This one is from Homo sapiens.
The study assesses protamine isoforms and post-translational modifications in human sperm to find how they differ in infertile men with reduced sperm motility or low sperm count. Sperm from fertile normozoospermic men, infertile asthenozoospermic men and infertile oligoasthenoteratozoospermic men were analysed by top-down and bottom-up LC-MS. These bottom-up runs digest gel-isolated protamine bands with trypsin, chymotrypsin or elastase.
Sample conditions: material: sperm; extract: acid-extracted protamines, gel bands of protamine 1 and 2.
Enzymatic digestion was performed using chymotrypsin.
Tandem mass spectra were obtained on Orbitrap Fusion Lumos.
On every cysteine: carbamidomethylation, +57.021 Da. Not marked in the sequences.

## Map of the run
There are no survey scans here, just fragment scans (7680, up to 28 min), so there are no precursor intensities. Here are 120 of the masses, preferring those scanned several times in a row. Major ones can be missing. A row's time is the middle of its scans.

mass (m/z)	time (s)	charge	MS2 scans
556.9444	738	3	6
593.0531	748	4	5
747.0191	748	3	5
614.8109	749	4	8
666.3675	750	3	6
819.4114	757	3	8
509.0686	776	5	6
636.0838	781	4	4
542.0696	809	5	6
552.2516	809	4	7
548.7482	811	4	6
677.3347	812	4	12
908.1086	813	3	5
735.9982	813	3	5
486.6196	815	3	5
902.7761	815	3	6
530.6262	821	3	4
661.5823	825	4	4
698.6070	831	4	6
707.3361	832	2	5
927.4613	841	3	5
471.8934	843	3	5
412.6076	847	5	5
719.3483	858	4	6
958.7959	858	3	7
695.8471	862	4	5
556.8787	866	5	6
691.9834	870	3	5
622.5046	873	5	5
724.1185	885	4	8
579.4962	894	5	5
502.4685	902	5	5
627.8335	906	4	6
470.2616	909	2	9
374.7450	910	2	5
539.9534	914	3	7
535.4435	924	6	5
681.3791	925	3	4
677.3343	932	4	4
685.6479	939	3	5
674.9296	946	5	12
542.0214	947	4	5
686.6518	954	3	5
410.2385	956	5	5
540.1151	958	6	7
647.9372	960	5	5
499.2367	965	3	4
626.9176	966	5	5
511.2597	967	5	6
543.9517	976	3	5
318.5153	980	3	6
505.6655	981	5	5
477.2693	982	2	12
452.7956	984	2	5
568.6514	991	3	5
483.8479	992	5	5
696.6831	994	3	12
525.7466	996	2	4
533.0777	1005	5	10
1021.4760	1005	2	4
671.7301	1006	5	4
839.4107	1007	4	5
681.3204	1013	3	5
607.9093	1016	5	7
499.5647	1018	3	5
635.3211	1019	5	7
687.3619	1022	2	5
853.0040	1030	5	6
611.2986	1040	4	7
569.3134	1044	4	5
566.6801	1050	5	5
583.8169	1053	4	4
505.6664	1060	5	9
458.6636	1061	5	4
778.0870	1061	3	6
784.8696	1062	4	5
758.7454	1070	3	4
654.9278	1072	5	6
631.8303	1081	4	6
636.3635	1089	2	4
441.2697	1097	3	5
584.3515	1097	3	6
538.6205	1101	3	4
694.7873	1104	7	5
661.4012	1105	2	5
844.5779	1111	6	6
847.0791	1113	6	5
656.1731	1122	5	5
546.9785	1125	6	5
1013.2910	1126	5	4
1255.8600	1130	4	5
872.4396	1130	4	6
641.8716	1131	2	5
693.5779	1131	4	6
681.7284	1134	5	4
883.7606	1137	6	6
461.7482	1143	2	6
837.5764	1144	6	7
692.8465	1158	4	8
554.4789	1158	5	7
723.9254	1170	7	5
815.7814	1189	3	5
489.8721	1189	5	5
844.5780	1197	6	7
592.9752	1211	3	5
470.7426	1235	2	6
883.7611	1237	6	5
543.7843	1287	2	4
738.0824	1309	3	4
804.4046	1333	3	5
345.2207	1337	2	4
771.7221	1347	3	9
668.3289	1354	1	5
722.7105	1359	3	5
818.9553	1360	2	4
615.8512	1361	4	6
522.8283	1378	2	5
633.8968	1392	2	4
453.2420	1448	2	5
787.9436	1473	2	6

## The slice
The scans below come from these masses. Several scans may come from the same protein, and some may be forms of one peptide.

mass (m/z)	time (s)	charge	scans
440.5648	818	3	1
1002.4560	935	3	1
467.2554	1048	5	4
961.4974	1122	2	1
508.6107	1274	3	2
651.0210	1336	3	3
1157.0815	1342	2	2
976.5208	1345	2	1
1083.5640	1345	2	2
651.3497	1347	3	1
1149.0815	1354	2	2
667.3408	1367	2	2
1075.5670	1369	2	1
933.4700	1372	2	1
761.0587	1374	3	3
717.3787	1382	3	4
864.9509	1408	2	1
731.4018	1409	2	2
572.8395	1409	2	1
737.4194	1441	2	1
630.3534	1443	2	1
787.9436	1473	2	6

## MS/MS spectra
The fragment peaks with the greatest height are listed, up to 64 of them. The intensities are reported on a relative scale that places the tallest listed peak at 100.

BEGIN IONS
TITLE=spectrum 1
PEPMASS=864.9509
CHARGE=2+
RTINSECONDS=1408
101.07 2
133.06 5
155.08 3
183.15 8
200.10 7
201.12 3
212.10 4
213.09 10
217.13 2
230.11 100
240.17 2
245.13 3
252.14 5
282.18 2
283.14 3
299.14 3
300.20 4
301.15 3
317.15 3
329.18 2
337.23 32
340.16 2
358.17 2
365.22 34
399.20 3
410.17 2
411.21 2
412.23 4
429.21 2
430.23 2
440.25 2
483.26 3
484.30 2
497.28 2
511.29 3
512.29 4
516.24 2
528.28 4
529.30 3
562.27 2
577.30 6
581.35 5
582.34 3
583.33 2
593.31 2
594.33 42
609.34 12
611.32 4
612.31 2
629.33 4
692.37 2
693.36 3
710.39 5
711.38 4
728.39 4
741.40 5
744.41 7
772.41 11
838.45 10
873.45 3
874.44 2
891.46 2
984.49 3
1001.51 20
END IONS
Assignment: AQTQSLVYPFPGPIPN
Reliability: 99%
Alternative assignments: none in contention
From: Beta-casein (CSN2, P02666, Bos taurus), a common contaminant
Marked peaks:
y1: 133.06
y2: 230.11
y4: 440.25
y5: 497.28
y6: 594.33
y7: 741.40
y8: 838.45
y9: 1001.51
b2: 200.10
b3: 301.15
b4: 429.21
b6: 629.33
b7: 728.39
b8: 891.46
y2-H2O: 212.10
y2-NH3: 213.09
y6-NH3: 577.30
y9-NH3: 984.49
b3-H2O: 283.14
b6-H2O: 611.32
b7-H2O: 710.39
b7-NH3: 711.38
b8-H2O: 873.45
int. PG: 155.08
int. SL: 201.12
int. PF-CO: 217.13
int. PF: 245.13
int. PGP: 252.14
int. SLV-H2O: 282.18
int. TQS-H2O: 299.14
int. SLV: 300.20
int. TQS: 317.15
int. QSL: 329.18
int. QTQ-H2O: 340.16
int. QTQ: 358.17
int. PGPI: 365.22
int. PFPG: 399.20
int. TQSL: 430.23
int. PFPGPI: 609.34
immonium Q: 101.07
b6-H2O 13C: 612.31
b8-H2O 13C: 874.44

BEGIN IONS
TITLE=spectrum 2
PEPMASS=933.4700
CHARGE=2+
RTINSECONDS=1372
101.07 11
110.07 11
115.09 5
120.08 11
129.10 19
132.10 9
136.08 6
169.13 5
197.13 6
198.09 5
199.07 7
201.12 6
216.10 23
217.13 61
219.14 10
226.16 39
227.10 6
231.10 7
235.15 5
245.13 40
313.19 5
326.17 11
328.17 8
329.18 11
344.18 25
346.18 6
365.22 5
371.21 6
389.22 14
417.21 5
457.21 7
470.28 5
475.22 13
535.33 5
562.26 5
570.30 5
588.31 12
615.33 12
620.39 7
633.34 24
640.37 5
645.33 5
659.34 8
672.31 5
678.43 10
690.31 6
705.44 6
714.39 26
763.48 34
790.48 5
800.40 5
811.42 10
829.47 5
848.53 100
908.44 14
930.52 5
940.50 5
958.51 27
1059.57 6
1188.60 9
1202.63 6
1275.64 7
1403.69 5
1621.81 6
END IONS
Assignment: PFPKYPVEPFTESQSL
Reliability: 99%
Alternative assignments: none in contention
From: Beta-casein (CSN2, P02666, Bos taurus), a common contaminant
Marked peaks:
y1: 132.10
y2: 219.14
y8: 908.44
y14: 1621.81
y14²⁺: 811.42
b2: 245.13
b4: 470.28
b5: 633.34
b7: 829.47
b8: 958.51
b10: 1202.63
y2-H2O: 201.12
y3-H2O: 329.18
y4-NH3: 417.21
b5-H2O: 615.33
b8-H2O: 940.50
a2: 217.13
a8: 930.52
int. PVE: 326.17
int. PFT-H2O: 328.17
int. PFT: 346.18
int. PKY: 389.22
int. EPFT: 475.22
int. PFTES: 562.26
int. PVEPF: 570.30
int. PFTESQ: 690.31
int. PKYPVE: 714.39
immonium Q: 101.07
immonium F: 120.08
immonium Y: 136.08

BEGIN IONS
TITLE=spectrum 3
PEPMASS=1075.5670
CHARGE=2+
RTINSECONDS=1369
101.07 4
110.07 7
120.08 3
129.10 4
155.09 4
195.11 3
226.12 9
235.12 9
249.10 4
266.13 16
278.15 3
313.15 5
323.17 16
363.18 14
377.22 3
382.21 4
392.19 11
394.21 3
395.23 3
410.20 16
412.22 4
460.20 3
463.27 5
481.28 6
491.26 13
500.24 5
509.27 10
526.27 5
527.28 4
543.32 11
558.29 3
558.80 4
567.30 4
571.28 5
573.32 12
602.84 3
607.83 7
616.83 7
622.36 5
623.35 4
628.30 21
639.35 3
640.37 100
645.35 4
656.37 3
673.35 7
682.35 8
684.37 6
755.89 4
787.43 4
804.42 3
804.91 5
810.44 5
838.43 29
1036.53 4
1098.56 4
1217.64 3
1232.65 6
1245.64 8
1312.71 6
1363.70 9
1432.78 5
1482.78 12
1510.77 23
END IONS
Assignment: HQPHQPLPPTVMFPPQSVL
Reliability: 99%
Alternative assignments: none in contention
From: Beta-casein (CSN2, P02666, Bos taurus), a common contaminant
Marked peaks:
y5: 543.32
y6: 640.37
y7: 787.43
y12: 1312.71
b2: 266.13
b3: 363.18
b4: 500.24
b5: 628.30
b7: 838.43
b10²⁺: 567.30
b11: 1232.65
b11²⁺: 616.83
b12: 1363.70
b12²⁺: 682.35
b13: 1510.77
b13²⁺: 755.89
b14²⁺: 804.42
y6-H2O: 622.36
y6-NH3: 623.35
b2-NH3: 249.10
b10-H2O²⁺: 558.29
b11-H2O²⁺: 607.83
b12-H2O²⁺: 673.35
a7: 810.44
a13: 1482.78
int. PP: 195.11
int. QP: 226.12
int. PH: 235.12
int. PQS: 313.15
int. PPQ: 323.17
int. PPTV: 395.23
int. PPQS: 410.20
int. PQSV: 412.22
int. PPQSV: 509.27
int. PPTVM: 526.27
int. PHQPL: 573.32
immonium Q: 101.07
immonium H: 110.07
immonium F: 120.08
b10-H2O²⁺ 13C: 558.80
b14²⁺ 13C: 804.91

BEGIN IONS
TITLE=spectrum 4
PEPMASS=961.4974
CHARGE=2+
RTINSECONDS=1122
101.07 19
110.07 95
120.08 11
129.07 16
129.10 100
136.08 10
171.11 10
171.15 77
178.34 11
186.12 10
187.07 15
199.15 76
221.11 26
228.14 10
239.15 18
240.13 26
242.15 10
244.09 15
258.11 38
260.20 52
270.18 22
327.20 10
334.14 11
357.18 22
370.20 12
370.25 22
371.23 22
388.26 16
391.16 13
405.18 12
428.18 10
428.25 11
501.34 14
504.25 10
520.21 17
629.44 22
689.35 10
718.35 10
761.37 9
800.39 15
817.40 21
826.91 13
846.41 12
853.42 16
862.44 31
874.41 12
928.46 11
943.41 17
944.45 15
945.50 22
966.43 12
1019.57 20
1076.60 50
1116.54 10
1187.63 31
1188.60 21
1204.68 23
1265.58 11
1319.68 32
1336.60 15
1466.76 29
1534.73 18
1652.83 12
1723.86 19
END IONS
Assignment: VVAGEFDQGSSSEKIQKL
Reliability: 99%
Alternative assignments: none in contention
From: Chymotrypsinogen A (P00766, Bos taurus), a common contaminant
Marked peaks:
y2: 260.20
y3: 388.26
y4: 501.34
y5: 629.44
y9: 1019.57
y10: 1076.60
y11: 1204.68
y12: 1319.68
y13: 1466.76
y15: 1652.83
y15²⁺: 826.91
y16: 1723.86
y16²⁺: 862.44
b2: 199.15
b3: 270.18
b4: 327.20
b7: 718.35
b8: 846.41
b15: 1534.73
y3-H2O: 370.25
y3-NH3: 371.23
y11-NH3: 1187.63
y16-H2O²⁺: 853.42
a2: 171.15
int. AG: 129.07
int. VA: 171.11
int. GE: 187.07
int. VAG: 228.14
int. IQ: 242.15
int. DQ: 244.09
int. AGE: 258.11
int. GEF: 334.14
int. VAGE: 357.18
int. FDQ: 391.16
int. AGEF: 405.18
int. EFDQ: 520.21
immonium Q: 101.07
immonium F: 120.08

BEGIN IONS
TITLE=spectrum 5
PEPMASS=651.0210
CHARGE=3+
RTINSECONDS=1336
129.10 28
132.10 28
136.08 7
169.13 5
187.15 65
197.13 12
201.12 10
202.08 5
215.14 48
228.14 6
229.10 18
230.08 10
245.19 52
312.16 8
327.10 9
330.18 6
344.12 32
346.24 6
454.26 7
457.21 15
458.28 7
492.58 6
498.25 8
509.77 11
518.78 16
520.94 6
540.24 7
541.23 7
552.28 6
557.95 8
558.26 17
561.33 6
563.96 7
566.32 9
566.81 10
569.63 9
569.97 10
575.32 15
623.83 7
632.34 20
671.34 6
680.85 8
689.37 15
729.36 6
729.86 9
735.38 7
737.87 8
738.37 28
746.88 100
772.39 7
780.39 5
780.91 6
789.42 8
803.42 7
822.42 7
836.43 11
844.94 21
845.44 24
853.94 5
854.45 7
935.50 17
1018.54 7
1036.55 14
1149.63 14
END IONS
Assignment: KNSKYNSLTINNDITLL
Reliability: 99%
Alternative assignments: none in contention
From: Chymotrypsinogen A (P00766, Bos taurus), a common contaminant
Marked peaks:
y1: 132.10
y2: 245.19
y3: 346.24
b3: 330.18
b4: 458.28
b6: 735.38
b7: 822.42
b8: 935.50
b9: 1036.55
b9²⁺: 518.78
b10: 1149.63
b10²⁺: 575.32
b11²⁺: 632.34
b12²⁺: 689.37
b13²⁺: 746.88
b14²⁺: 803.42
b15²⁺: 853.94
b9-H2O: 1018.54
b9-H2O²⁺: 509.77
b10-H2O²⁺: 566.32
b10-NH3²⁺: 566.81
b11-NH3²⁺: 623.83
b12-NH3²⁺: 680.85
b13-H2O²⁺: 737.87
b13-NH3²⁺: 738.37
b15-H2O²⁺: 844.94
b15-NH3²⁺: 845.44
int. LT-CO: 187.15
int. LT-H2O: 197.13
int. SL: 201.12
int. NS: 202.08
int. LT: 215.14
int. IN: 228.14
int. NN: 229.10
int. ND: 230.08
int. NND: 344.12
int. INND: 457.21
immonium Y: 136.08
b15²⁺ 13C: 854.45

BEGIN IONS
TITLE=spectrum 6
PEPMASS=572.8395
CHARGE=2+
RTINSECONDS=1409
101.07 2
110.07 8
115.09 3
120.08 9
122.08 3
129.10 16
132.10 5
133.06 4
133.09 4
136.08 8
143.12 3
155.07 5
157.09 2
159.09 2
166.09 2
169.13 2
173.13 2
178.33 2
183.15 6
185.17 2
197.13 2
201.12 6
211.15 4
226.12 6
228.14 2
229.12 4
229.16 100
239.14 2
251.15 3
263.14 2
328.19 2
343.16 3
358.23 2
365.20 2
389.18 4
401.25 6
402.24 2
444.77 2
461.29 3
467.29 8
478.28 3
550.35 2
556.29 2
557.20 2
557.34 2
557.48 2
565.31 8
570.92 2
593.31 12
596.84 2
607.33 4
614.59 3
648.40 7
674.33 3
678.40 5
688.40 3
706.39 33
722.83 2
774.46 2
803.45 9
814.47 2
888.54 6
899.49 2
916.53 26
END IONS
Assignment: VENLHLPLPL
Reliability: 99%
Alternative assignments: none in contention
From: Beta-casein (CSN2, P02666, Bos taurus), a common contaminant
Marked peaks:
y1: 132.10
y2: 229.16
b2: 229.12
b3: 343.16
b5: 593.31
b6: 706.39
b7: 803.45
b8: 916.53
y2-H2O: 211.15
a2: 201.12
a5: 565.31
a6: 678.40
a8: 888.54
int. NL: 228.14
int. LH: 251.15
int. NLH: 365.20
int. LHLP: 461.29
int. NLHL: 478.28
immonium H: 110.07

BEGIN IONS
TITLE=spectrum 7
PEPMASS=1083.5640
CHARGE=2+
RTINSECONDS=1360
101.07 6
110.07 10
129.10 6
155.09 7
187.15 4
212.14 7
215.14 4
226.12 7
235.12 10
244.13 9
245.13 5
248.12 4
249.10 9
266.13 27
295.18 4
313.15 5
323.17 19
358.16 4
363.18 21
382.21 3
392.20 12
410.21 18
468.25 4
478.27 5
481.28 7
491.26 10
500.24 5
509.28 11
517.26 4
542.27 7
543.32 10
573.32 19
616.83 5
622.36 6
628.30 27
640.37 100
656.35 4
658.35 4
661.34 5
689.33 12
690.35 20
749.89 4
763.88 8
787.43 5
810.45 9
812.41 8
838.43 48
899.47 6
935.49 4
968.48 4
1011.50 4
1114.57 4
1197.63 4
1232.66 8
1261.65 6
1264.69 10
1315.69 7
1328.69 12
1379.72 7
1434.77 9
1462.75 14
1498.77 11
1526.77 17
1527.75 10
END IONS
Compared with scan 3, this peptide measures about 15.99 Da heavier. Recurring here: scan 3's b4, b5, b7, b11, b11²⁺, y5, y6 and y7. Moved by the same mass, divided by the ion's charge: that scan's b12²⁺ to 690.35, b13 to 1526.77, b13²⁺ to 763.88, b14²⁺ to 812.41, y12 to 1328.69.
Assignment: HQPHQPLPPTVM[Oxidation]FPPQSVL
Reliability: 99%
Alternative assignments: none in contention
From: Beta-casein (CSN2, P02666, Bos taurus), a common contaminant
Marked peaks:
y5: 543.32
y6: 640.37
y7: 787.43
y12: 1328.69
b2: 266.13
b3: 363.18
b4: 500.24
b5: 628.30
b7: 838.43
b8: 935.49
b11: 1232.66
b11²⁺: 616.83
b12²⁺: 690.35
b13: 1526.77
b13²⁺: 763.88
b14²⁺: 812.41
b17²⁺: 968.48
y6-H2O: 622.36
y12-CH4SO: 1264.69
b2-H2O: 248.12
b2-NH3: 249.10
b12-CH4SO: 1315.69
b13-CH4SO: 1462.75
a7: 810.45
a13: 1498.77
int. QP: 226.12
int. PH: 235.12
int. FP: 245.13
int. PQS: 313.15
int. PPQ: 323.17
int. PPQS: 410.21
int. PPQSV: 509.28
int. PPTVM[Oxidation]: 542.27
int. PHQPL: 573.32
int. PPTVM[Oxidation]F: 689.33
immonium Q: 101.07
immonium H: 110.07
b13 13C: 1527.75

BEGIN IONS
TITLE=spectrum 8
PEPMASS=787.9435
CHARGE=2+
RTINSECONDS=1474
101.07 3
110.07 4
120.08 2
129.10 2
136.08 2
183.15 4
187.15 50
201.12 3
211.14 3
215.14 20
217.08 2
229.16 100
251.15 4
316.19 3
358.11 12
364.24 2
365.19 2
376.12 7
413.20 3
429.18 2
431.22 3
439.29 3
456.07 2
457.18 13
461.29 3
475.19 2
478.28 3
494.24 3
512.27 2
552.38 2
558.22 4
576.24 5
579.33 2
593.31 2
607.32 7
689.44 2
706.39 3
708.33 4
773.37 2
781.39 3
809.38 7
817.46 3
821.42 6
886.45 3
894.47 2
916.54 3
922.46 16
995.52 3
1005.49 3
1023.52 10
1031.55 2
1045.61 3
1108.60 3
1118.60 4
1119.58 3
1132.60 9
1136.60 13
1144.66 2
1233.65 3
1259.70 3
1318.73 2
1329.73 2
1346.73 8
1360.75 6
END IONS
Relative to scan 6, the neutral mass is about 430.21 Da heavier. Recurring here: scan 6's y2. Moved by the same mass: that scan's b3 to 773.37 (b7 here), b5 to 1023.52 (b9 here), b6 to 1136.60 (b10 here), b7 to 1233.65 (b11 here), b8 to 1346.73 (b12 here).
Assignment: TLTDVENLHLPLPL
Reliability: 99%
Alternative assignments: none in contention
From: Beta-casein (CSN2, P02666, Bos taurus), a common contaminant
Marked peaks:
y2: 229.16
y4: 439.29
y5: 552.38
y6: 689.44
y9: 1045.61
y10: 1144.66
y11: 1259.70
y12: 1360.75
b2: 215.14
b3: 316.19
b4: 431.22
b7: 773.37
b8: 886.45
b9: 1023.52
b9²⁺: 512.27
b10: 1136.60
b11: 1233.65
b12: 1346.73
y2-H2O: 211.14
b4-H2O: 413.20
b9-H2O: 1005.49
b10-H2O: 1118.60
b10-NH3: 1119.58
b12-NH3: 1329.73
a2: 187.15
a9: 995.52
a10: 1108.60
a12: 1318.73
int. TD: 217.08
int. LH: 251.15
int. LHL: 364.24
int. NLH: 365.19
int. LHLP: 461.29
int. NLHL: 478.28
int. ENLH: 494.24
immonium H: 110.07

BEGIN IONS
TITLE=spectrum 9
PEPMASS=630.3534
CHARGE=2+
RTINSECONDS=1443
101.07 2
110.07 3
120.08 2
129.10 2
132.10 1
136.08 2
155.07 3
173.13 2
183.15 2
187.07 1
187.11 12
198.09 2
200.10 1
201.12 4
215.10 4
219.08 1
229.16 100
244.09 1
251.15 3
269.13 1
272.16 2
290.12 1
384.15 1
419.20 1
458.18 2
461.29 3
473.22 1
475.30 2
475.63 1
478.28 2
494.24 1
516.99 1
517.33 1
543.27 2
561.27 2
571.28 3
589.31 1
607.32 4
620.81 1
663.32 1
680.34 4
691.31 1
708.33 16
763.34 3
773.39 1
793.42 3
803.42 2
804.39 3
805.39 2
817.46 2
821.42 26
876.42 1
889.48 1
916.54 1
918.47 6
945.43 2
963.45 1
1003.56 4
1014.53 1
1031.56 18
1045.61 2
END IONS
Compared with scan 6, this peptide measures about 115.03 Da heavier. Recurring here: that scan's y1 and y2. Shifted by that mass: scan 6's b5 to 708.33 (b6 here), b6 to 821.42 (b7 here), b7 to 918.47 (b8 here), b8 to 1031.56 (b9 here).
Assignment: DVENLHLPLPL
Reliability: 99%
Alternative assignments: none in contention
From: Beta-casein (CSN2, P02666, Bos taurus), a common contaminant
Marked peaks:
y1: 132.10
y2: 229.16
y9: 1045.61
b2: 215.10
b5: 571.28
b6: 708.33
b7: 821.42
b8: 918.47
b9: 1031.56
b6-NH3: 691.31
b7-H2O: 803.42
b7-NH3: 804.39
b9-NH3: 1014.53
a2: 187.11
a6: 680.34
a7: 793.42
a9: 1003.56
int. EN: 244.09
int. LH: 251.15
int. LHLP: 461.29
int. NLHL: 478.28
int. ENLH: 494.24
immonium H: 110.07
b7-NH3 13C: 805.39

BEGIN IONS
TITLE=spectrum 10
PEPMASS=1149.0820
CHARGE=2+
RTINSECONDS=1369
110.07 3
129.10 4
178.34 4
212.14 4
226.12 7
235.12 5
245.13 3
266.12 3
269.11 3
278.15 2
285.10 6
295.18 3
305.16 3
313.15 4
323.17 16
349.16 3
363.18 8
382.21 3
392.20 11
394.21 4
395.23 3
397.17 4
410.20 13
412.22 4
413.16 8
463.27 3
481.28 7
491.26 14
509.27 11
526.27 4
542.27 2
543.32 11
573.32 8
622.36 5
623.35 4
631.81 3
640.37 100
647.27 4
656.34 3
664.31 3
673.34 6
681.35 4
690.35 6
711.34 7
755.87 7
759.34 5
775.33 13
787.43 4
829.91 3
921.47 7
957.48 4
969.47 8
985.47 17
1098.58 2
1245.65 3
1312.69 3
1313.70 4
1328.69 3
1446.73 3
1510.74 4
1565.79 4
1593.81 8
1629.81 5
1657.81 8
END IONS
Against scan 7, the neutral mass is about 131.04 Da heavier. Recurring here: scan 7's y5, y6 and y7. Shifted by that mass, divided by the ion's charge: scan 7's b12²⁺ to 755.87 (b13²⁺ here), b13 to 1657.81 (b14 here).
Assignment: M[Oxidation]HQPHQPLPPTVMFPPQSVL
Reliability: 90%
Alternative assignments: none in contention
From: Beta-casein (CSN2, P02666, Bos taurus), a common contaminant
Marked peaks:
y5: 543.32
y6: 640.37
y7: 787.43
y12: 1312.69
b2: 285.10
b3: 413.16
b5: 647.27
b6: 775.33
b8: 985.47
b12²⁺: 690.35
b13: 1510.74
b13²⁺: 755.87
b14: 1657.81
y6-H2O: 622.36
b3-CH4SO: 349.16
b6-CH4SO: 711.34
b8-CH4SO: 921.47
b11-H2O²⁺: 631.81
b12-H2O²⁺: 681.35
b13-CH4SO: 1446.73
b14-CH4SO: 1593.81
a8: 957.48
a14: 1629.81
int. QP: 226.12
int. PH: 235.12
int. FP: 245.13
int. HQ: 266.12
int. PQS: 313.15
int. PPQ: 323.17
int. HQP: 363.18
int. PPTV: 395.23
int. PPQS: 410.20
int. PQSV: 412.22
int. PPQSV: 509.27
int. PPTVM: 526.27
int. PHQPL: 573.32
int. PPTVMF: 673.34
immonium H: 110.07
y6-H2O 13C: 623.35
y12 13C: 1313.70

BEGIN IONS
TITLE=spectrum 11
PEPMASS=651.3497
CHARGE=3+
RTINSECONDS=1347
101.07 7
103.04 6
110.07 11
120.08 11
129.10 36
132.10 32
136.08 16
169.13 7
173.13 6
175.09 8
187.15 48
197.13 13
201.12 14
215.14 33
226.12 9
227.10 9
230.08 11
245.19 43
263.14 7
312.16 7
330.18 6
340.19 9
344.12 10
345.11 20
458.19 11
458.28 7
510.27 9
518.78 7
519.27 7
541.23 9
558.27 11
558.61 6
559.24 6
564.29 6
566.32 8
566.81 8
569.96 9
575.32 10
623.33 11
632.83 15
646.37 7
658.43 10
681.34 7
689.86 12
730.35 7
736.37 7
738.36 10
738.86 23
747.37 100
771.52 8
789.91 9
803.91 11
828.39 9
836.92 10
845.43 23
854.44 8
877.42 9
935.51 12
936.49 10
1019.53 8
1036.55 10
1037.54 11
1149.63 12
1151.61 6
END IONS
Against scan 5, the neutral mass is about 0.99 Da heavier. Shared peaks include that scan's b4, b8, b9, b9²⁺, b10, b10²⁺, y1 and y2. Shifted by that mass, divided by the ion's charge: that scan's b11²⁺ to 632.83, b12²⁺ to 689.86, b13²⁺ to 747.37, b14²⁺ to 803.91, b15²⁺ to 854.44.
Assignment: KNSKYNSLTIN[Deamidated]NDITLL
Reliability: 60%
Alternative assignments: KNSKYN[Deamidated]SLTINNDITLL 30%; KNSKYNSLTINN[Deamidated]DITLL 5%
These differ only in where the modification sits.
From: Chymotrypsinogen A (P00766, Bos taurus), a common contaminant
Marked peaks (first sequence):
y1: 132.10
y2: 245.19
b4: 458.28
b8: 935.51
b9: 1036.55
b9²⁺: 518.78
b10: 1149.63
b10²⁺: 575.32
b11²⁺: 632.83
b12²⁺: 689.86
b13²⁺: 747.37
b14²⁺: 803.91
b15²⁺: 854.44
b2-NH3: 226.12
b9-NH3: 1019.53
b9-NH3²⁺: 510.27
b10-H2O²⁺: 566.32
b10-NH3²⁺: 566.81
b12-NH3²⁺: 681.34
b13-H2O²⁺: 738.36
b13-NH3²⁺: 738.86
b15-H2O²⁺: 845.43
int. SL-CO: 173.13
int. LT-CO: 187.15
int. LT-H2O: 197.13
int. SL: 201.12
int. LT: 215.14
int. N[Deamidated]N: 230.08
int. NSK: 330.18
int. N[Deamidated]ND: 345.11
int. IN[Deamidated]ND: 458.19
immonium Y: 136.08
b9²⁺ 13C: 519.27
b9 13C: 1037.54

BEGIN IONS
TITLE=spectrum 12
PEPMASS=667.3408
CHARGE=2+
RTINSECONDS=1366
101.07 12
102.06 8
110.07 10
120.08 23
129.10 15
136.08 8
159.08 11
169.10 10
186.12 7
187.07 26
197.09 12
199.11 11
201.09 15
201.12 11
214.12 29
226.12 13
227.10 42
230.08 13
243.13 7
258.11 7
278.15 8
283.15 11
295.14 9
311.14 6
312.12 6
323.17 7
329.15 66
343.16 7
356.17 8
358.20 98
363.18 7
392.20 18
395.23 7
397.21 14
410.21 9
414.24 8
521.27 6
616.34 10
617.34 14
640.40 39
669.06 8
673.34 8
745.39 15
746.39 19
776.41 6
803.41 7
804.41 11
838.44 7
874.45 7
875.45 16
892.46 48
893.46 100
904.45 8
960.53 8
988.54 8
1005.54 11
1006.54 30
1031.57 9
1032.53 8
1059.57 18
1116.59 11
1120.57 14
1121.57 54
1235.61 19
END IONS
Assignment: VNDIFERIAGEA
Reliability: 99%
Alternative assignments: none in contention
From: Histone H2B type 1-D (H2BC5, P58876) (or a close relative)
Marked peaks:
y6: 616.34
y7: 745.39
y8: 892.46
y9: 1005.54
y10: 1120.57
b2: 214.12
b3: 329.15
b7: 874.45
y2-H2O: 201.09
y3-H2O: 258.11
b2-NH3: 197.09
b3-H2O: 311.14
b3-NH3: 312.12
b9-NH3²⁺: 521.27
a2: 186.12
int. NDI: 343.16
immonium E: 102.06
immonium F: 120.08

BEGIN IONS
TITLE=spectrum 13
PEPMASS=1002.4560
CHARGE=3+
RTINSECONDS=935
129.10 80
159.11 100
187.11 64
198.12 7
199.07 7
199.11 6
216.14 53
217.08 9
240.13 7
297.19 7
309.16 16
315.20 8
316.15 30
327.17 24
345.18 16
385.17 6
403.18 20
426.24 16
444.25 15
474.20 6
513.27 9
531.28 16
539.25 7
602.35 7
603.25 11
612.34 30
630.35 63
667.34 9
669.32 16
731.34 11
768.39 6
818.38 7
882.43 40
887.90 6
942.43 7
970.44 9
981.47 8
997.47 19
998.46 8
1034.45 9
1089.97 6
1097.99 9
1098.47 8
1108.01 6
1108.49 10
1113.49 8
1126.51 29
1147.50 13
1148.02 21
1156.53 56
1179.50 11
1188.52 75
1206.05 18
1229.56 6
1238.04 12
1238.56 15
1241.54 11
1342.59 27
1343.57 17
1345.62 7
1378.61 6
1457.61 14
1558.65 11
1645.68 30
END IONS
Assignment: SVESKVPTQM[Oxidation]EKSTDTDEDNVTRTEY
Reliability: 95%
Alternative assignments: none in contention
From: Calcium-binding tyrosine phosphorylation-regulated protein (CABYR, O75952)
Marked peaks:
y5: 669.32
y6: 768.39
y7: 882.43
y8: 997.47
y9: 1126.51
y10: 1241.54
y11: 1342.59
y12: 1457.61
y13: 1558.65
y14: 1645.68
y20²⁺: 1188.52
y21²⁺: 1238.04
y23²⁺: 1345.62
b2: 187.11
b3: 316.15
b4: 403.18
b5: 531.28
b6: 630.35
y9-H2O: 1108.49
y20-CH4SO²⁺: 1156.53
y20-H2O²⁺: 1179.50
y21-CH4SO²⁺: 1206.05
y21-NH3²⁺: 1229.56
b4-H2O: 385.17
b5-H2O: 513.27
b6-H2O: 612.34
a2: 159.11
a6: 602.35
int. SK-H2O: 198.12
int. ES-H2O: 199.07
int. PT: 199.11
int. SK: 216.14
int. ES: 217.08
int. SKV-H2O: 297.19
int. PTQ-H2O: 309.16
int. SKV: 315.20
int. PTQ: 327.17
int. ESK: 345.18
int. VPTQ: 426.24
int. VESK: 444.25
int. PTQM[Oxidation]: 474.20
int. PTQM[Oxidation]E: 603.25
int. PTQM[Oxidation]EK: 731.34
y8 13C: 998.46
y21²⁺ 13C: 1238.56
y11 13C: 1343.57

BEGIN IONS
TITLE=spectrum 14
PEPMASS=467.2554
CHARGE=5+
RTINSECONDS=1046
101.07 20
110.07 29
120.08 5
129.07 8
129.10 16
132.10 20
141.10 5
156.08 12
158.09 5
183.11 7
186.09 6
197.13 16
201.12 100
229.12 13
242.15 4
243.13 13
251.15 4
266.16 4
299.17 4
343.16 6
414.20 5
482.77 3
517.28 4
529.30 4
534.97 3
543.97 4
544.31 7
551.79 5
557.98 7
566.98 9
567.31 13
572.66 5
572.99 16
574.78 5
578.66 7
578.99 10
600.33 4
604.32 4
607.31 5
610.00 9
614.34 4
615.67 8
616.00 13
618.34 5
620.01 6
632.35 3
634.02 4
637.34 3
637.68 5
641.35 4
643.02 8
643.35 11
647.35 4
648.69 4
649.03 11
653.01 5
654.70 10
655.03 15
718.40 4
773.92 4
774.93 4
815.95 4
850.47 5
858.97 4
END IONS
Assignment: GPPGPPGLPGHGIPGIKGKPGPQGY
Reliability: 40%
Alternative assignments: KKGGGTALAIVTSGELDSSVTEVL 15%
Different peptides fit this precursor.
Marked peaks (first sequence):
y20³⁺: 643.02
b11²⁺: 482.77
b14-H2O²⁺: 607.31
immonium Q: 101.07
immonium H: 110.07
y20³⁺ 13C: 643.35

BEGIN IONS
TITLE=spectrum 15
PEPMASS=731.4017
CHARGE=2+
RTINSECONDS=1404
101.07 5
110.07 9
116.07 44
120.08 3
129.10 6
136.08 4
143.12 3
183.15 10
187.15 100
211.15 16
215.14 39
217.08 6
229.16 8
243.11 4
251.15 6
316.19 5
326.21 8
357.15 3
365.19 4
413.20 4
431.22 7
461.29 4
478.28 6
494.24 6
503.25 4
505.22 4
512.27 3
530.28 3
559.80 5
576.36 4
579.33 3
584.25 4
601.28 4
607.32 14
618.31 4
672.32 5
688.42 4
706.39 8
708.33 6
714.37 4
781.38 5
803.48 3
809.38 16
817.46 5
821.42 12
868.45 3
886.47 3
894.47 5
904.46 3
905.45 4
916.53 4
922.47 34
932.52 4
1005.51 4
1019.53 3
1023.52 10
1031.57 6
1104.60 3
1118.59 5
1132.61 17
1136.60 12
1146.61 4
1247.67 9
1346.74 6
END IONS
Compared with scan 8, this peptide measures about 113.08 Da lighter. Shared peaks include that scan's b2, b3, b4, b8, b9, b10 and b12. Shifted by that mass: that scan's y2 to 116.07 (y1 here), y4 to 326.21 (y3 here), y6 to 576.36 (y5 here), y9 to 932.52 (y8 here), y12 to 1247.67 (y11 here).
Assignment: TLTDVENLHLPLP
Reliability: 99%
Alternative assignments: none in contention
From: Beta-casein (CSN2, P02666, Bos taurus), a common contaminant
Marked peaks:
y1: 116.07
y2: 229.16
y3: 326.21
y5: 576.36
y7: 803.48
y8: 932.52
y11: 1247.67
b2: 215.14
b3: 316.19
b4: 431.22
b5: 530.28
b8: 886.47
b9: 1023.52
b10: 1136.60
b12: 1346.74
y2-H2O: 211.15
b4-H2O: 413.20
b8-H2O: 868.45
b9-H2O: 1005.51
b9-H2O²⁺: 503.25
b10-H2O: 1118.59
b10-H2O²⁺: 559.80
a2: 187.15
int. TD: 217.08
int. LH: 251.15
int. NLH: 365.19
int. LHLP: 461.29
int. NLHL: 478.28
int. ENLH: 494.24
immonium H: 110.07

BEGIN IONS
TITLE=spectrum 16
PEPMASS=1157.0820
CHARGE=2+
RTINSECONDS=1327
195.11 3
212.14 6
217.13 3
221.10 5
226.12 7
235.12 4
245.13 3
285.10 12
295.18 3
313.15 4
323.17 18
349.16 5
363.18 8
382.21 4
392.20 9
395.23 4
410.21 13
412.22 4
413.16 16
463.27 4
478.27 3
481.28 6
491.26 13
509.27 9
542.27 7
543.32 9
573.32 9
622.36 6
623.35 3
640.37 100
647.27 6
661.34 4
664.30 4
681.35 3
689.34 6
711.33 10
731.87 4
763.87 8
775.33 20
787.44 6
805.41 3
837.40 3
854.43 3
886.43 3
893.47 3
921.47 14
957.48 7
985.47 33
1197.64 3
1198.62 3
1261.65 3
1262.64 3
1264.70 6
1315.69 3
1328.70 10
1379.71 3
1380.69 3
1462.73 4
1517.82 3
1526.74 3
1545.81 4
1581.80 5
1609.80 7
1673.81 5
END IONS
Compared with scan 10, the neutral mass is about 16.00 Da heavier. The peaks in common include that scan's b2, b3, b5, b6, b8, y5, y6 and y7. Shifted by that mass, divided by the ion's charge: that scan's b13 to 1526.74, b13²⁺ to 763.87, b14 to 1673.81, y12 to 1328.70.
Assignment: M[Oxidation]HQPHQPLPPTVM[Oxidation]FPPQSVL
Reliability: 90%
Alternative assignments: none in contention
From: Beta-casein (CSN2, P02666, Bos taurus), a common contaminant
Marked peaks:
y5: 543.32
y6: 640.37
y7: 787.44
y12: 1328.70
b2: 285.10
b3: 413.16
b5: 647.27
b6: 775.33
b8: 985.47
b13: 1526.74
b13²⁺: 763.87
b14: 1673.81
b14²⁺: 837.40
y6-H2O: 622.36
y12-CH4SO: 1264.70
y16-H2O²⁺: 893.47
b2-CH4SO: 221.10
b3-CH4SO: 349.16
b6-CH4SO: 711.33
b8-CH4SO: 921.47
b12-CH4SO: 1315.69
b12-H2O²⁺: 681.35
b13-CH4SO: 1462.73
b14-CH4SO: 1609.80
a8: 957.48
int. PP: 195.11
int. FP-CO: 217.13
int. QP: 226.12
int. PH: 235.12
int. FP: 245.13
int. PQS: 313.15
int. PPQ: 323.17
int. HQP: 363.18
int. PPTV: 395.23
int. PPQS: 410.21
int. PQSV: 412.22
int. PPQSV: 509.27
int. PPTVM[Oxidation]: 542.27
int. PHQPL: 573.32
int. PPTVM[Oxidation]F: 689.34
y6-H2O 13C: 623.35

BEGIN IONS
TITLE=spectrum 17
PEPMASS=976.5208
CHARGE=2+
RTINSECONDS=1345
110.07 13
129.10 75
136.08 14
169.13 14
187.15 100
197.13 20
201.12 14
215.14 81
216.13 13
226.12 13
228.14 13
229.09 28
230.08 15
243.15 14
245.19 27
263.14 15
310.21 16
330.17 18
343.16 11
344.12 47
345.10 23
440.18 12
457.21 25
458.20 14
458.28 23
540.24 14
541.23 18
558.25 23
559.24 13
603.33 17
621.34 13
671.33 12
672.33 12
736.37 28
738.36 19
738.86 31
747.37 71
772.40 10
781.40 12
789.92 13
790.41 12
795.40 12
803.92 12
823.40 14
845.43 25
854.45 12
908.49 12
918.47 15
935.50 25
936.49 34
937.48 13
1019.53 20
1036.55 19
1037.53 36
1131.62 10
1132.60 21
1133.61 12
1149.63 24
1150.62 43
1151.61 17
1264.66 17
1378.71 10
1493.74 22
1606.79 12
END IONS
Against scan 5, this peptide measures about 0.99 Da heavier. Shared peaks include scan 5's b4 and y2. Moved by the same mass: that scan's b6 to 736.37, b7 to 823.40, b8 to 936.49, b9 to 1037.53, b10 to 1150.62.
Assignment: KNSKYN[Deamidated]SLTINNDITLL
Reliability: 98%
Alternative assignments: none in contention
From: Chymotrypsinogen A (P00766, Bos taurus), a common contaminant
Marked peaks:
y2: 245.19
b2: 243.15
b4: 458.28
b5: 621.34
b6: 736.37
b7: 823.40
b8: 936.49
b9: 1037.53
b10: 1150.62
b11: 1264.66
b12: 1378.71
b13: 1493.74
b13²⁺: 747.37
b14: 1606.79
b14²⁺: 803.92
b15²⁺: 854.45
b2-NH3: 226.12
b5-H2O: 603.33
b8-H2O: 918.47
b9-H2O: 1019.53
b10-H2O: 1132.60
b10-NH3: 1133.61
b13-H2O²⁺: 738.36
b13-NH3²⁺: 738.86
b14-NH3²⁺: 795.40
b15-H2O²⁺: 845.43
a8: 908.49
int. LT-CO: 187.15
int. LT-H2O: 197.13
int. SL: 201.12
int. LT: 215.14
int. SK: 216.13
int. IN: 228.14
int. NN: 229.09
int. ND: 230.08
int. DIT: 330.17
int. NDI: 343.16
int. NND: 344.12
int. INND: 457.21
immonium Y: 136.08
b8 13C: 937.48
b10 13C: 1151.61

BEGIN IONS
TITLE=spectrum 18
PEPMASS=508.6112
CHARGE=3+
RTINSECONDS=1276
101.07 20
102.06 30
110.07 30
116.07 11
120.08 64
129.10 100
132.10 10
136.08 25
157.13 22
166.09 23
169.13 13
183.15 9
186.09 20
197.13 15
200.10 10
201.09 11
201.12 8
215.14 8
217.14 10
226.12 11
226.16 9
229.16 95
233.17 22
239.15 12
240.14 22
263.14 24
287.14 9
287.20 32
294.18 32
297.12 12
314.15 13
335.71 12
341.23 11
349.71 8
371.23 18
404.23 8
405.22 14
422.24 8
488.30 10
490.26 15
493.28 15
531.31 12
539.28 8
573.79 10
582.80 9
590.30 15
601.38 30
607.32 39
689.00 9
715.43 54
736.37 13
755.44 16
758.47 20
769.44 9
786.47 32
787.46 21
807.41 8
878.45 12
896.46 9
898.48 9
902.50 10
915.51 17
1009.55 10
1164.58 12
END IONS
Assignment: no peptide assigned

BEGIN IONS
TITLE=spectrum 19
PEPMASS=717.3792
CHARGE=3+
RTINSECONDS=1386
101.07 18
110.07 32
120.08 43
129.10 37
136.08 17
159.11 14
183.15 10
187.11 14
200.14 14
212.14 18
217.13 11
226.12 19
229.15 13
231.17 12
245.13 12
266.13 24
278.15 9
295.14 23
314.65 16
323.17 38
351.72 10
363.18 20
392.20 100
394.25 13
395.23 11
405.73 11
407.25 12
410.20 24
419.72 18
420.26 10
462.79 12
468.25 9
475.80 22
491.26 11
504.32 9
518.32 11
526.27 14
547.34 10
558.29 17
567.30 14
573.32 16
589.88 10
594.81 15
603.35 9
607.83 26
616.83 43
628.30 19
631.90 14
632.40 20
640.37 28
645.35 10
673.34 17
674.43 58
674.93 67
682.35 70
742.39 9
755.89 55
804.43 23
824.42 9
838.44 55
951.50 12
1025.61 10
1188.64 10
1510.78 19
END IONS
Same neutral mass as scan 3, in a different charge state and at about the same time. Shared peaks include scan 3's b5, b7, b10²⁺, b11²⁺, b12²⁺, b13, b13²⁺ and y6.
Assignment: HQPHQPLPPTVMFPPQSVL
Reliability: 99%
Alternative assignments: none in contention
From: Beta-casein (CSN2, P02666, Bos taurus), a common contaminant
Marked peaks:
y2: 231.17
y6: 640.37
b2: 266.13
b3: 363.18
b5: 628.30
b5²⁺: 314.65
b7: 838.44
b7²⁺: 419.72
b8²⁺: 468.25
b10²⁺: 567.30
b11²⁺: 616.83
b12²⁺: 682.35
b13: 1510.78
b13²⁺: 755.89
b10-H2O²⁺: 558.29
b11-H2O²⁺: 607.83
int. SV-CO: 159.11
int. SV: 187.11
int. FP-CO: 217.13
int. QP: 226.12
int. FP: 245.13
int. PPQ: 323.17
int. PPTV: 395.23
int. PPQS: 410.20
int. PPTVM: 526.27
int. PHQPL: 573.32
int. PPTVMF: 673.34
immonium Q: 101.07
immonium H: 110.07
immonium F: 120.08

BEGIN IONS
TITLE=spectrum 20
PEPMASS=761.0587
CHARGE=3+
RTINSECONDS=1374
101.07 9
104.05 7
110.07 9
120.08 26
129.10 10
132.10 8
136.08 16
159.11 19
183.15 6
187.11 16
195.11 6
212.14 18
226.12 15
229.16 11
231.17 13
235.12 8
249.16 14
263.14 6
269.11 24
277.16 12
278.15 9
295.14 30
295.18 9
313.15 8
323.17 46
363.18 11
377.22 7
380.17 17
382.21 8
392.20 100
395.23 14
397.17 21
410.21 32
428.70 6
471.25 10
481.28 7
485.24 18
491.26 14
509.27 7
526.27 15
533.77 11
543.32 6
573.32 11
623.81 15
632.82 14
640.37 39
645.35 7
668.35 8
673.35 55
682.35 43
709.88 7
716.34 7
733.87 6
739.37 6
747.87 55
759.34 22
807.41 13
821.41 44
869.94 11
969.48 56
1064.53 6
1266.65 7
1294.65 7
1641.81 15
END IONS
Compared with scan 10, the neutral mass is about 16.00 Da lighter. Shared peaks include that scan's y5 and y6. Moved by the same mass, divided by the ion's charge: that scan's b2 to 269.11, b3 to 397.17, b6 to 759.34, b8 to 969.48, b12²⁺ to 682.35.
Assignment: MHQPHQPLPPTVMFPPQSVL
Reliability: 99%
Alternative assignments: none in contention
From: Beta-casein (CSN2, P02666, Bos taurus), a common contaminant
Marked peaks:
y1: 132.10
y2: 231.17
y5: 543.32
y6: 640.37
b2: 269.11
b3: 397.17
b6: 759.34
b6²⁺: 380.17
b7²⁺: 428.70
b8: 969.48
b8²⁺: 485.24
b9²⁺: 533.77
b11²⁺: 632.82
b12²⁺: 682.35
b13²⁺: 747.87
b14: 1641.81
b14²⁺: 821.41
b15²⁺: 869.94
b11-H2O²⁺: 623.81
b12-H2O²⁺: 673.35
b13-NH3²⁺: 739.37
int. SV-CO: 159.11
int. SV: 187.11
int. PP: 195.11
int. QP: 226.12
int. PH: 235.12
int. PQS-H2O: 295.14
int. PQS: 313.15
int. PPQ: 323.17
int. HQP: 363.18
int. PPTV: 395.23
int. PPQS: 410.21
int. PPQSV: 509.27
int. PPTVM: 526.27
int. PHQPL: 573.32
immonium Q: 101.07
immonium M: 104.05
immonium H: 110.07
immonium F: 120.08

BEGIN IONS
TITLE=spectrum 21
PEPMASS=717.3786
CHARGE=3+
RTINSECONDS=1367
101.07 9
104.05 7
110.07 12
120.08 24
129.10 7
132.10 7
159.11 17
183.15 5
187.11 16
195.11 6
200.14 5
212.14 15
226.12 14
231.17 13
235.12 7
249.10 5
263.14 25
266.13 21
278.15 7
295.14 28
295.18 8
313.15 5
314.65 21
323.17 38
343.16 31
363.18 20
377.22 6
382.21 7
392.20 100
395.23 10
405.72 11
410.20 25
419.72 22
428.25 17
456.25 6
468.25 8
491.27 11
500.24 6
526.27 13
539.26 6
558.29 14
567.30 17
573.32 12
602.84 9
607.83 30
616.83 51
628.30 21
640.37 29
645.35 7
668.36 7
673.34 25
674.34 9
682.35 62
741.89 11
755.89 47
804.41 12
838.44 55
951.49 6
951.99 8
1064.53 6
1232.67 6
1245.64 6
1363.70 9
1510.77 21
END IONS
Same precursor as scan 19 and at about the same time. Recurring here: that scan's b8²⁺, b10²⁺, b11²⁺, b12²⁺, b13, b13²⁺, y2 and y6.
Assignment: HQPHQPLPPTVMFPPQSVL
Reliability: 99%
Alternative assignments: none in contention
From: Beta-casein (CSN2, P02666, Bos taurus), a common contaminant
Marked peaks:
y1: 132.10
y2: 231.17
y6: 640.37
b2: 266.13
b3: 363.18
b4: 500.24
b5: 628.30
b5²⁺: 314.65
b7: 838.44
b7²⁺: 419.72
b8²⁺: 468.25
b10²⁺: 567.30
b11: 1232.67
b11²⁺: 616.83
b12: 1363.70
b12²⁺: 682.35
b13: 1510.77
b13²⁺: 755.89
b14²⁺: 804.41
y4-H2O: 428.25
b2-NH3: 249.10
b10-H2O²⁺: 558.29
b11-H2O²⁺: 607.83
b12-H2O²⁺: 673.34
b17-H2O²⁺: 951.49
int. SV-CO: 159.11
int. SV: 187.11
int. PP: 195.11
int. QP: 226.12
int. PH: 235.12
int. PQS-H2O: 295.14
int. PQS: 313.15
int. PPQ: 323.17
int. PPTV: 395.23
int. PPQS: 410.20
int. PPTVM: 526.27
int. PHQPL: 573.32
immonium Q: 101.07
immonium M: 104.05
immonium H: 110.07
immonium F: 120.08
b17-H2O²⁺ 13C: 951.99

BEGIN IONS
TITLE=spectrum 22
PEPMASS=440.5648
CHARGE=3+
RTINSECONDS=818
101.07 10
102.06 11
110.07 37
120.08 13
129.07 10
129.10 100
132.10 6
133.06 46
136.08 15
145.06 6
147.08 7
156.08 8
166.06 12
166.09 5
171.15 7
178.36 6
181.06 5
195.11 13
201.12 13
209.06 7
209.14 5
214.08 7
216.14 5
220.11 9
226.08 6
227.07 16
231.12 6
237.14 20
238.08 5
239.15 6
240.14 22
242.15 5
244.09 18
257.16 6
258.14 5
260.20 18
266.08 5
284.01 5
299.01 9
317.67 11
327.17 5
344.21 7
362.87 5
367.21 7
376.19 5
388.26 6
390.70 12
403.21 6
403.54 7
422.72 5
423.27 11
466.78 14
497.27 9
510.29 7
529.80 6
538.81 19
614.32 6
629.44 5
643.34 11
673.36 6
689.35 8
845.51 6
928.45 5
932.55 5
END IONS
Compared with scan 4, the neutral mass is about 602.31 Da lighter. The peaks in common include scan 4's y2, y3 and y5.
Assignment: DQGSSSEKIQKL
Reliability: 99%
Alternative assignments: none in contention
From: Chymotrypsinogen A (P00766, Bos taurus), a common contaminant
Marked peaks:
y1: 132.10
y2: 260.20
y3: 388.26
y5: 629.44
y7: 845.51
y8: 932.55
y8²⁺: 466.78
y9²⁺: 510.29
y10²⁺: 538.81
b2: 244.09
y10-H2O²⁺: 529.80
b2-H2O: 226.08
b2-NH3: 227.07
immonium Q: 101.07
immonium E: 102.06

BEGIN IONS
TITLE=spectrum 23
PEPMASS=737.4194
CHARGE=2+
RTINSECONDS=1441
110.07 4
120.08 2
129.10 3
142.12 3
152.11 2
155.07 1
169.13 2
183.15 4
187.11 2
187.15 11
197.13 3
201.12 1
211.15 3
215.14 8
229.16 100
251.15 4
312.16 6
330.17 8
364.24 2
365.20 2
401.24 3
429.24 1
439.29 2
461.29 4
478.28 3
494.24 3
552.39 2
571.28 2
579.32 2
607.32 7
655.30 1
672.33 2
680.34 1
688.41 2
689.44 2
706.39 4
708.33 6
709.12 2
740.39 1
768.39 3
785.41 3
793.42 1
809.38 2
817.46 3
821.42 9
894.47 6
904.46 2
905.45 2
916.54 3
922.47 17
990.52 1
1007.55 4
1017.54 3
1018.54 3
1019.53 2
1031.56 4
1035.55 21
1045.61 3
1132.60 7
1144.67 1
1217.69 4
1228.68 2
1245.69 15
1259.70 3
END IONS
Compared with scan 8, the neutral mass is about 101.05 Da lighter. Shared peaks include that scan's y2, y4, y6, y9, y10 and y11. Moved by the same mass: scan 8's b3 to 215.14 (b2 here), b4 to 330.17 (b3 here), b7 to 672.33 (b6 here), b8 to 785.41 (b7 here), b9 to 922.47 (b8 here).
Assignment: LTDVENLHLPLPL
Reliability: 99%
Alternative assignments: none in contention
From: Beta-casein (CSN2, P02666, Bos taurus), a common contaminant
Marked peaks:
y2: 229.16
y4: 439.29
y6: 689.44
y9: 1045.61
y10: 1144.67
y11: 1259.70
b2: 215.14
b3: 330.17
b4: 429.24
b6: 672.33
b7: 785.41
b8: 922.47
b9: 1035.55
b10: 1132.60
b11: 1245.69
y2-H2O: 211.15
b2-H2O: 197.13
b3-H2O: 312.16
b6-NH3: 655.30
b8-H2O: 904.46
b8-NH3: 905.45
b9-H2O: 1017.54
a2: 187.15
a4: 401.24
a8: 894.47
a9: 1007.55
a11: 1217.69
int. LH: 251.15
int. LHL: 364.24
int. NLH: 365.20
int. LHLP: 461.29
int. NLHL: 478.28
int. ENLH: 494.24
immonium H: 110.07
b9-H2O 13C: 1018.54
b9-H2O 13C2: 1019.53

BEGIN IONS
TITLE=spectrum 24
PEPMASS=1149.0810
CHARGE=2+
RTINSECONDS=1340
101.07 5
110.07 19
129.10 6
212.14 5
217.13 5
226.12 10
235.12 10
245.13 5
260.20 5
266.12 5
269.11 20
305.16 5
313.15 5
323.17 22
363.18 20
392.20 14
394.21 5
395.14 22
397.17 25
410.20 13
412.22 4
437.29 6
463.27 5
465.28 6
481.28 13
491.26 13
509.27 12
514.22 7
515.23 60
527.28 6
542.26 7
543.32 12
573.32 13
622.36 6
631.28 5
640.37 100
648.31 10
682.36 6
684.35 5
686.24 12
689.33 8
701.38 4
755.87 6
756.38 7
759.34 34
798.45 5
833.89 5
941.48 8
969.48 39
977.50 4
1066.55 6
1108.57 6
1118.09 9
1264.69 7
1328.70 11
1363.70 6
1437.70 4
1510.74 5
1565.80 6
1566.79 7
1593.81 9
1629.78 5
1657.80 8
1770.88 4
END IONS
The same precursor as scan 10 and at about the same time. A modification may sit on another residue here, which would move the fragments between the two sites. Shared peaks include scan 10's b13, b13²⁺, b14, y5 and y6.
Assignment: MHQPHQPLPPTVM[Oxidation]FPPQSVL
Reliability: 99%
Alternative assignments: none in contention
From: Beta-casein (CSN2, P02666, Bos taurus), a common contaminant
Marked peaks:
y5: 543.32
y6: 640.37
y12: 1328.70
b2: 269.11
b3: 397.17
b5: 631.28
b6: 759.34
b8: 969.48
b12: 1363.70
b12²⁺: 682.36
b13: 1510.74
b13²⁺: 755.87
b14: 1657.80
y6-H2O: 622.36
y12-CH4SO: 1264.69
b14-CH4SO: 1593.81
a8: 941.48
int. FP-CO: 217.13
int. QP: 226.12
int. PH: 235.12
int. FP: 245.13
int. HQ: 266.12
int. PQS: 313.15
int. PPQ: 323.17
int. HQP: 363.18
int. PPQS: 410.20
int. PQSV: 412.22
int. PPQSV: 509.27
int. PPTVM[Oxidation]: 542.26
int. PHQPL: 573.32
int. PPTVM[Oxidation]F: 689.33
immonium Q: 101.07
immonium H: 110.07
b13²⁺ 13C: 756.38

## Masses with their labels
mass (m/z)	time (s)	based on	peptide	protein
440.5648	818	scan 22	DQGSSSEKIQKL	Chymotrypsinogen A (P00766) of Bos taurus, a contaminant
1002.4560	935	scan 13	SVESKVPTQM[Oxidation]EKSTDTDEDNVTRTEY	CABYR
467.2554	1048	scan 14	GPPGPPGLPGHGIPGIKGKPGPQGY (only a guess)	-
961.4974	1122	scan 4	VVAGEFDQGSSSEKIQKL	Chymotrypsinogen A (P00766) of Bos taurus, a contaminant
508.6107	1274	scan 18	unknown	-
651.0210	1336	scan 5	KNSKYNSLTINNDITLL	Chymotrypsinogen A (P00766) of Bos taurus, a contaminant
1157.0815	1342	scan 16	M[Oxidation]HQPHQPLPPTVM[Oxidation]FPPQSVL	CSN2 of Bos taurus, a contaminant
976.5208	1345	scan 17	KNSKYN[Deamidated]SLTINNDITLL	Chymotrypsinogen A (P00766) of Bos taurus, a contaminant
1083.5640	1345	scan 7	HQPHQPLPPTVM[Oxidation]FPPQSVL	CSN2 of Bos taurus, a contaminant
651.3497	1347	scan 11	KNSKYNSLTIN[Deamidated]NDITLL (site uncertain)	Chymotrypsinogen A (P00766) of Bos taurus, a contaminant
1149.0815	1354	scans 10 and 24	MHQPHQPLPPTVM[Oxidation]FPPQSVL	CSN2 of Bos taurus, a contaminant
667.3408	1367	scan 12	VNDIFERIAGEA	H2BC5 (or a close relative)
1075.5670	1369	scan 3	HQPHQPLPPTVMFPPQSVL	CSN2 of Bos taurus, a contaminant
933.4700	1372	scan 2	PFPKYPVEPFTESQSL	CSN2 of Bos taurus, a contaminant
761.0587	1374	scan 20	MHQPHQPLPPTVMFPPQSVL	CSN2 of Bos taurus, a contaminant
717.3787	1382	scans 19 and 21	HQPHQPLPPTVMFPPQSVL	CSN2 of Bos taurus, a contaminant
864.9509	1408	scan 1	AQTQSLVYPFPGPIPN	CSN2 of Bos taurus, a contaminant
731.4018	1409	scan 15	TLTDVENLHLPLP	CSN2 of Bos taurus, a contaminant
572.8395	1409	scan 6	VENLHLPLPL	CSN2 of Bos taurus, a contaminant
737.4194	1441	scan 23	LTDVENLHLPLPL	CSN2 of Bos taurus, a contaminant
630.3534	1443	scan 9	DVENLHLPLPL	CSN2 of Bos taurus, a contaminant
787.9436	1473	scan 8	TLTDVENLHLPLPL	CSN2 of Bos taurus, a contaminant

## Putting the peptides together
- Scans 1, 2, 3, 6, 7, 8, 9, 10, 15, 16, 19, 20, 21, 23 and 24: 9 peptides of Beta-casein (CSN2, P02666, Bos taurus), a common contaminant. These scans cover residues 68-83, 125-154 and 159-178 of its 224 residues.
- Scans 4, 5, 11, 17 and 22: 3 peptides of Chymotrypsinogen A (P00766, Bos taurus), a common contaminant. These scans cover residues 66-83 and 90-106 of its 245 residues.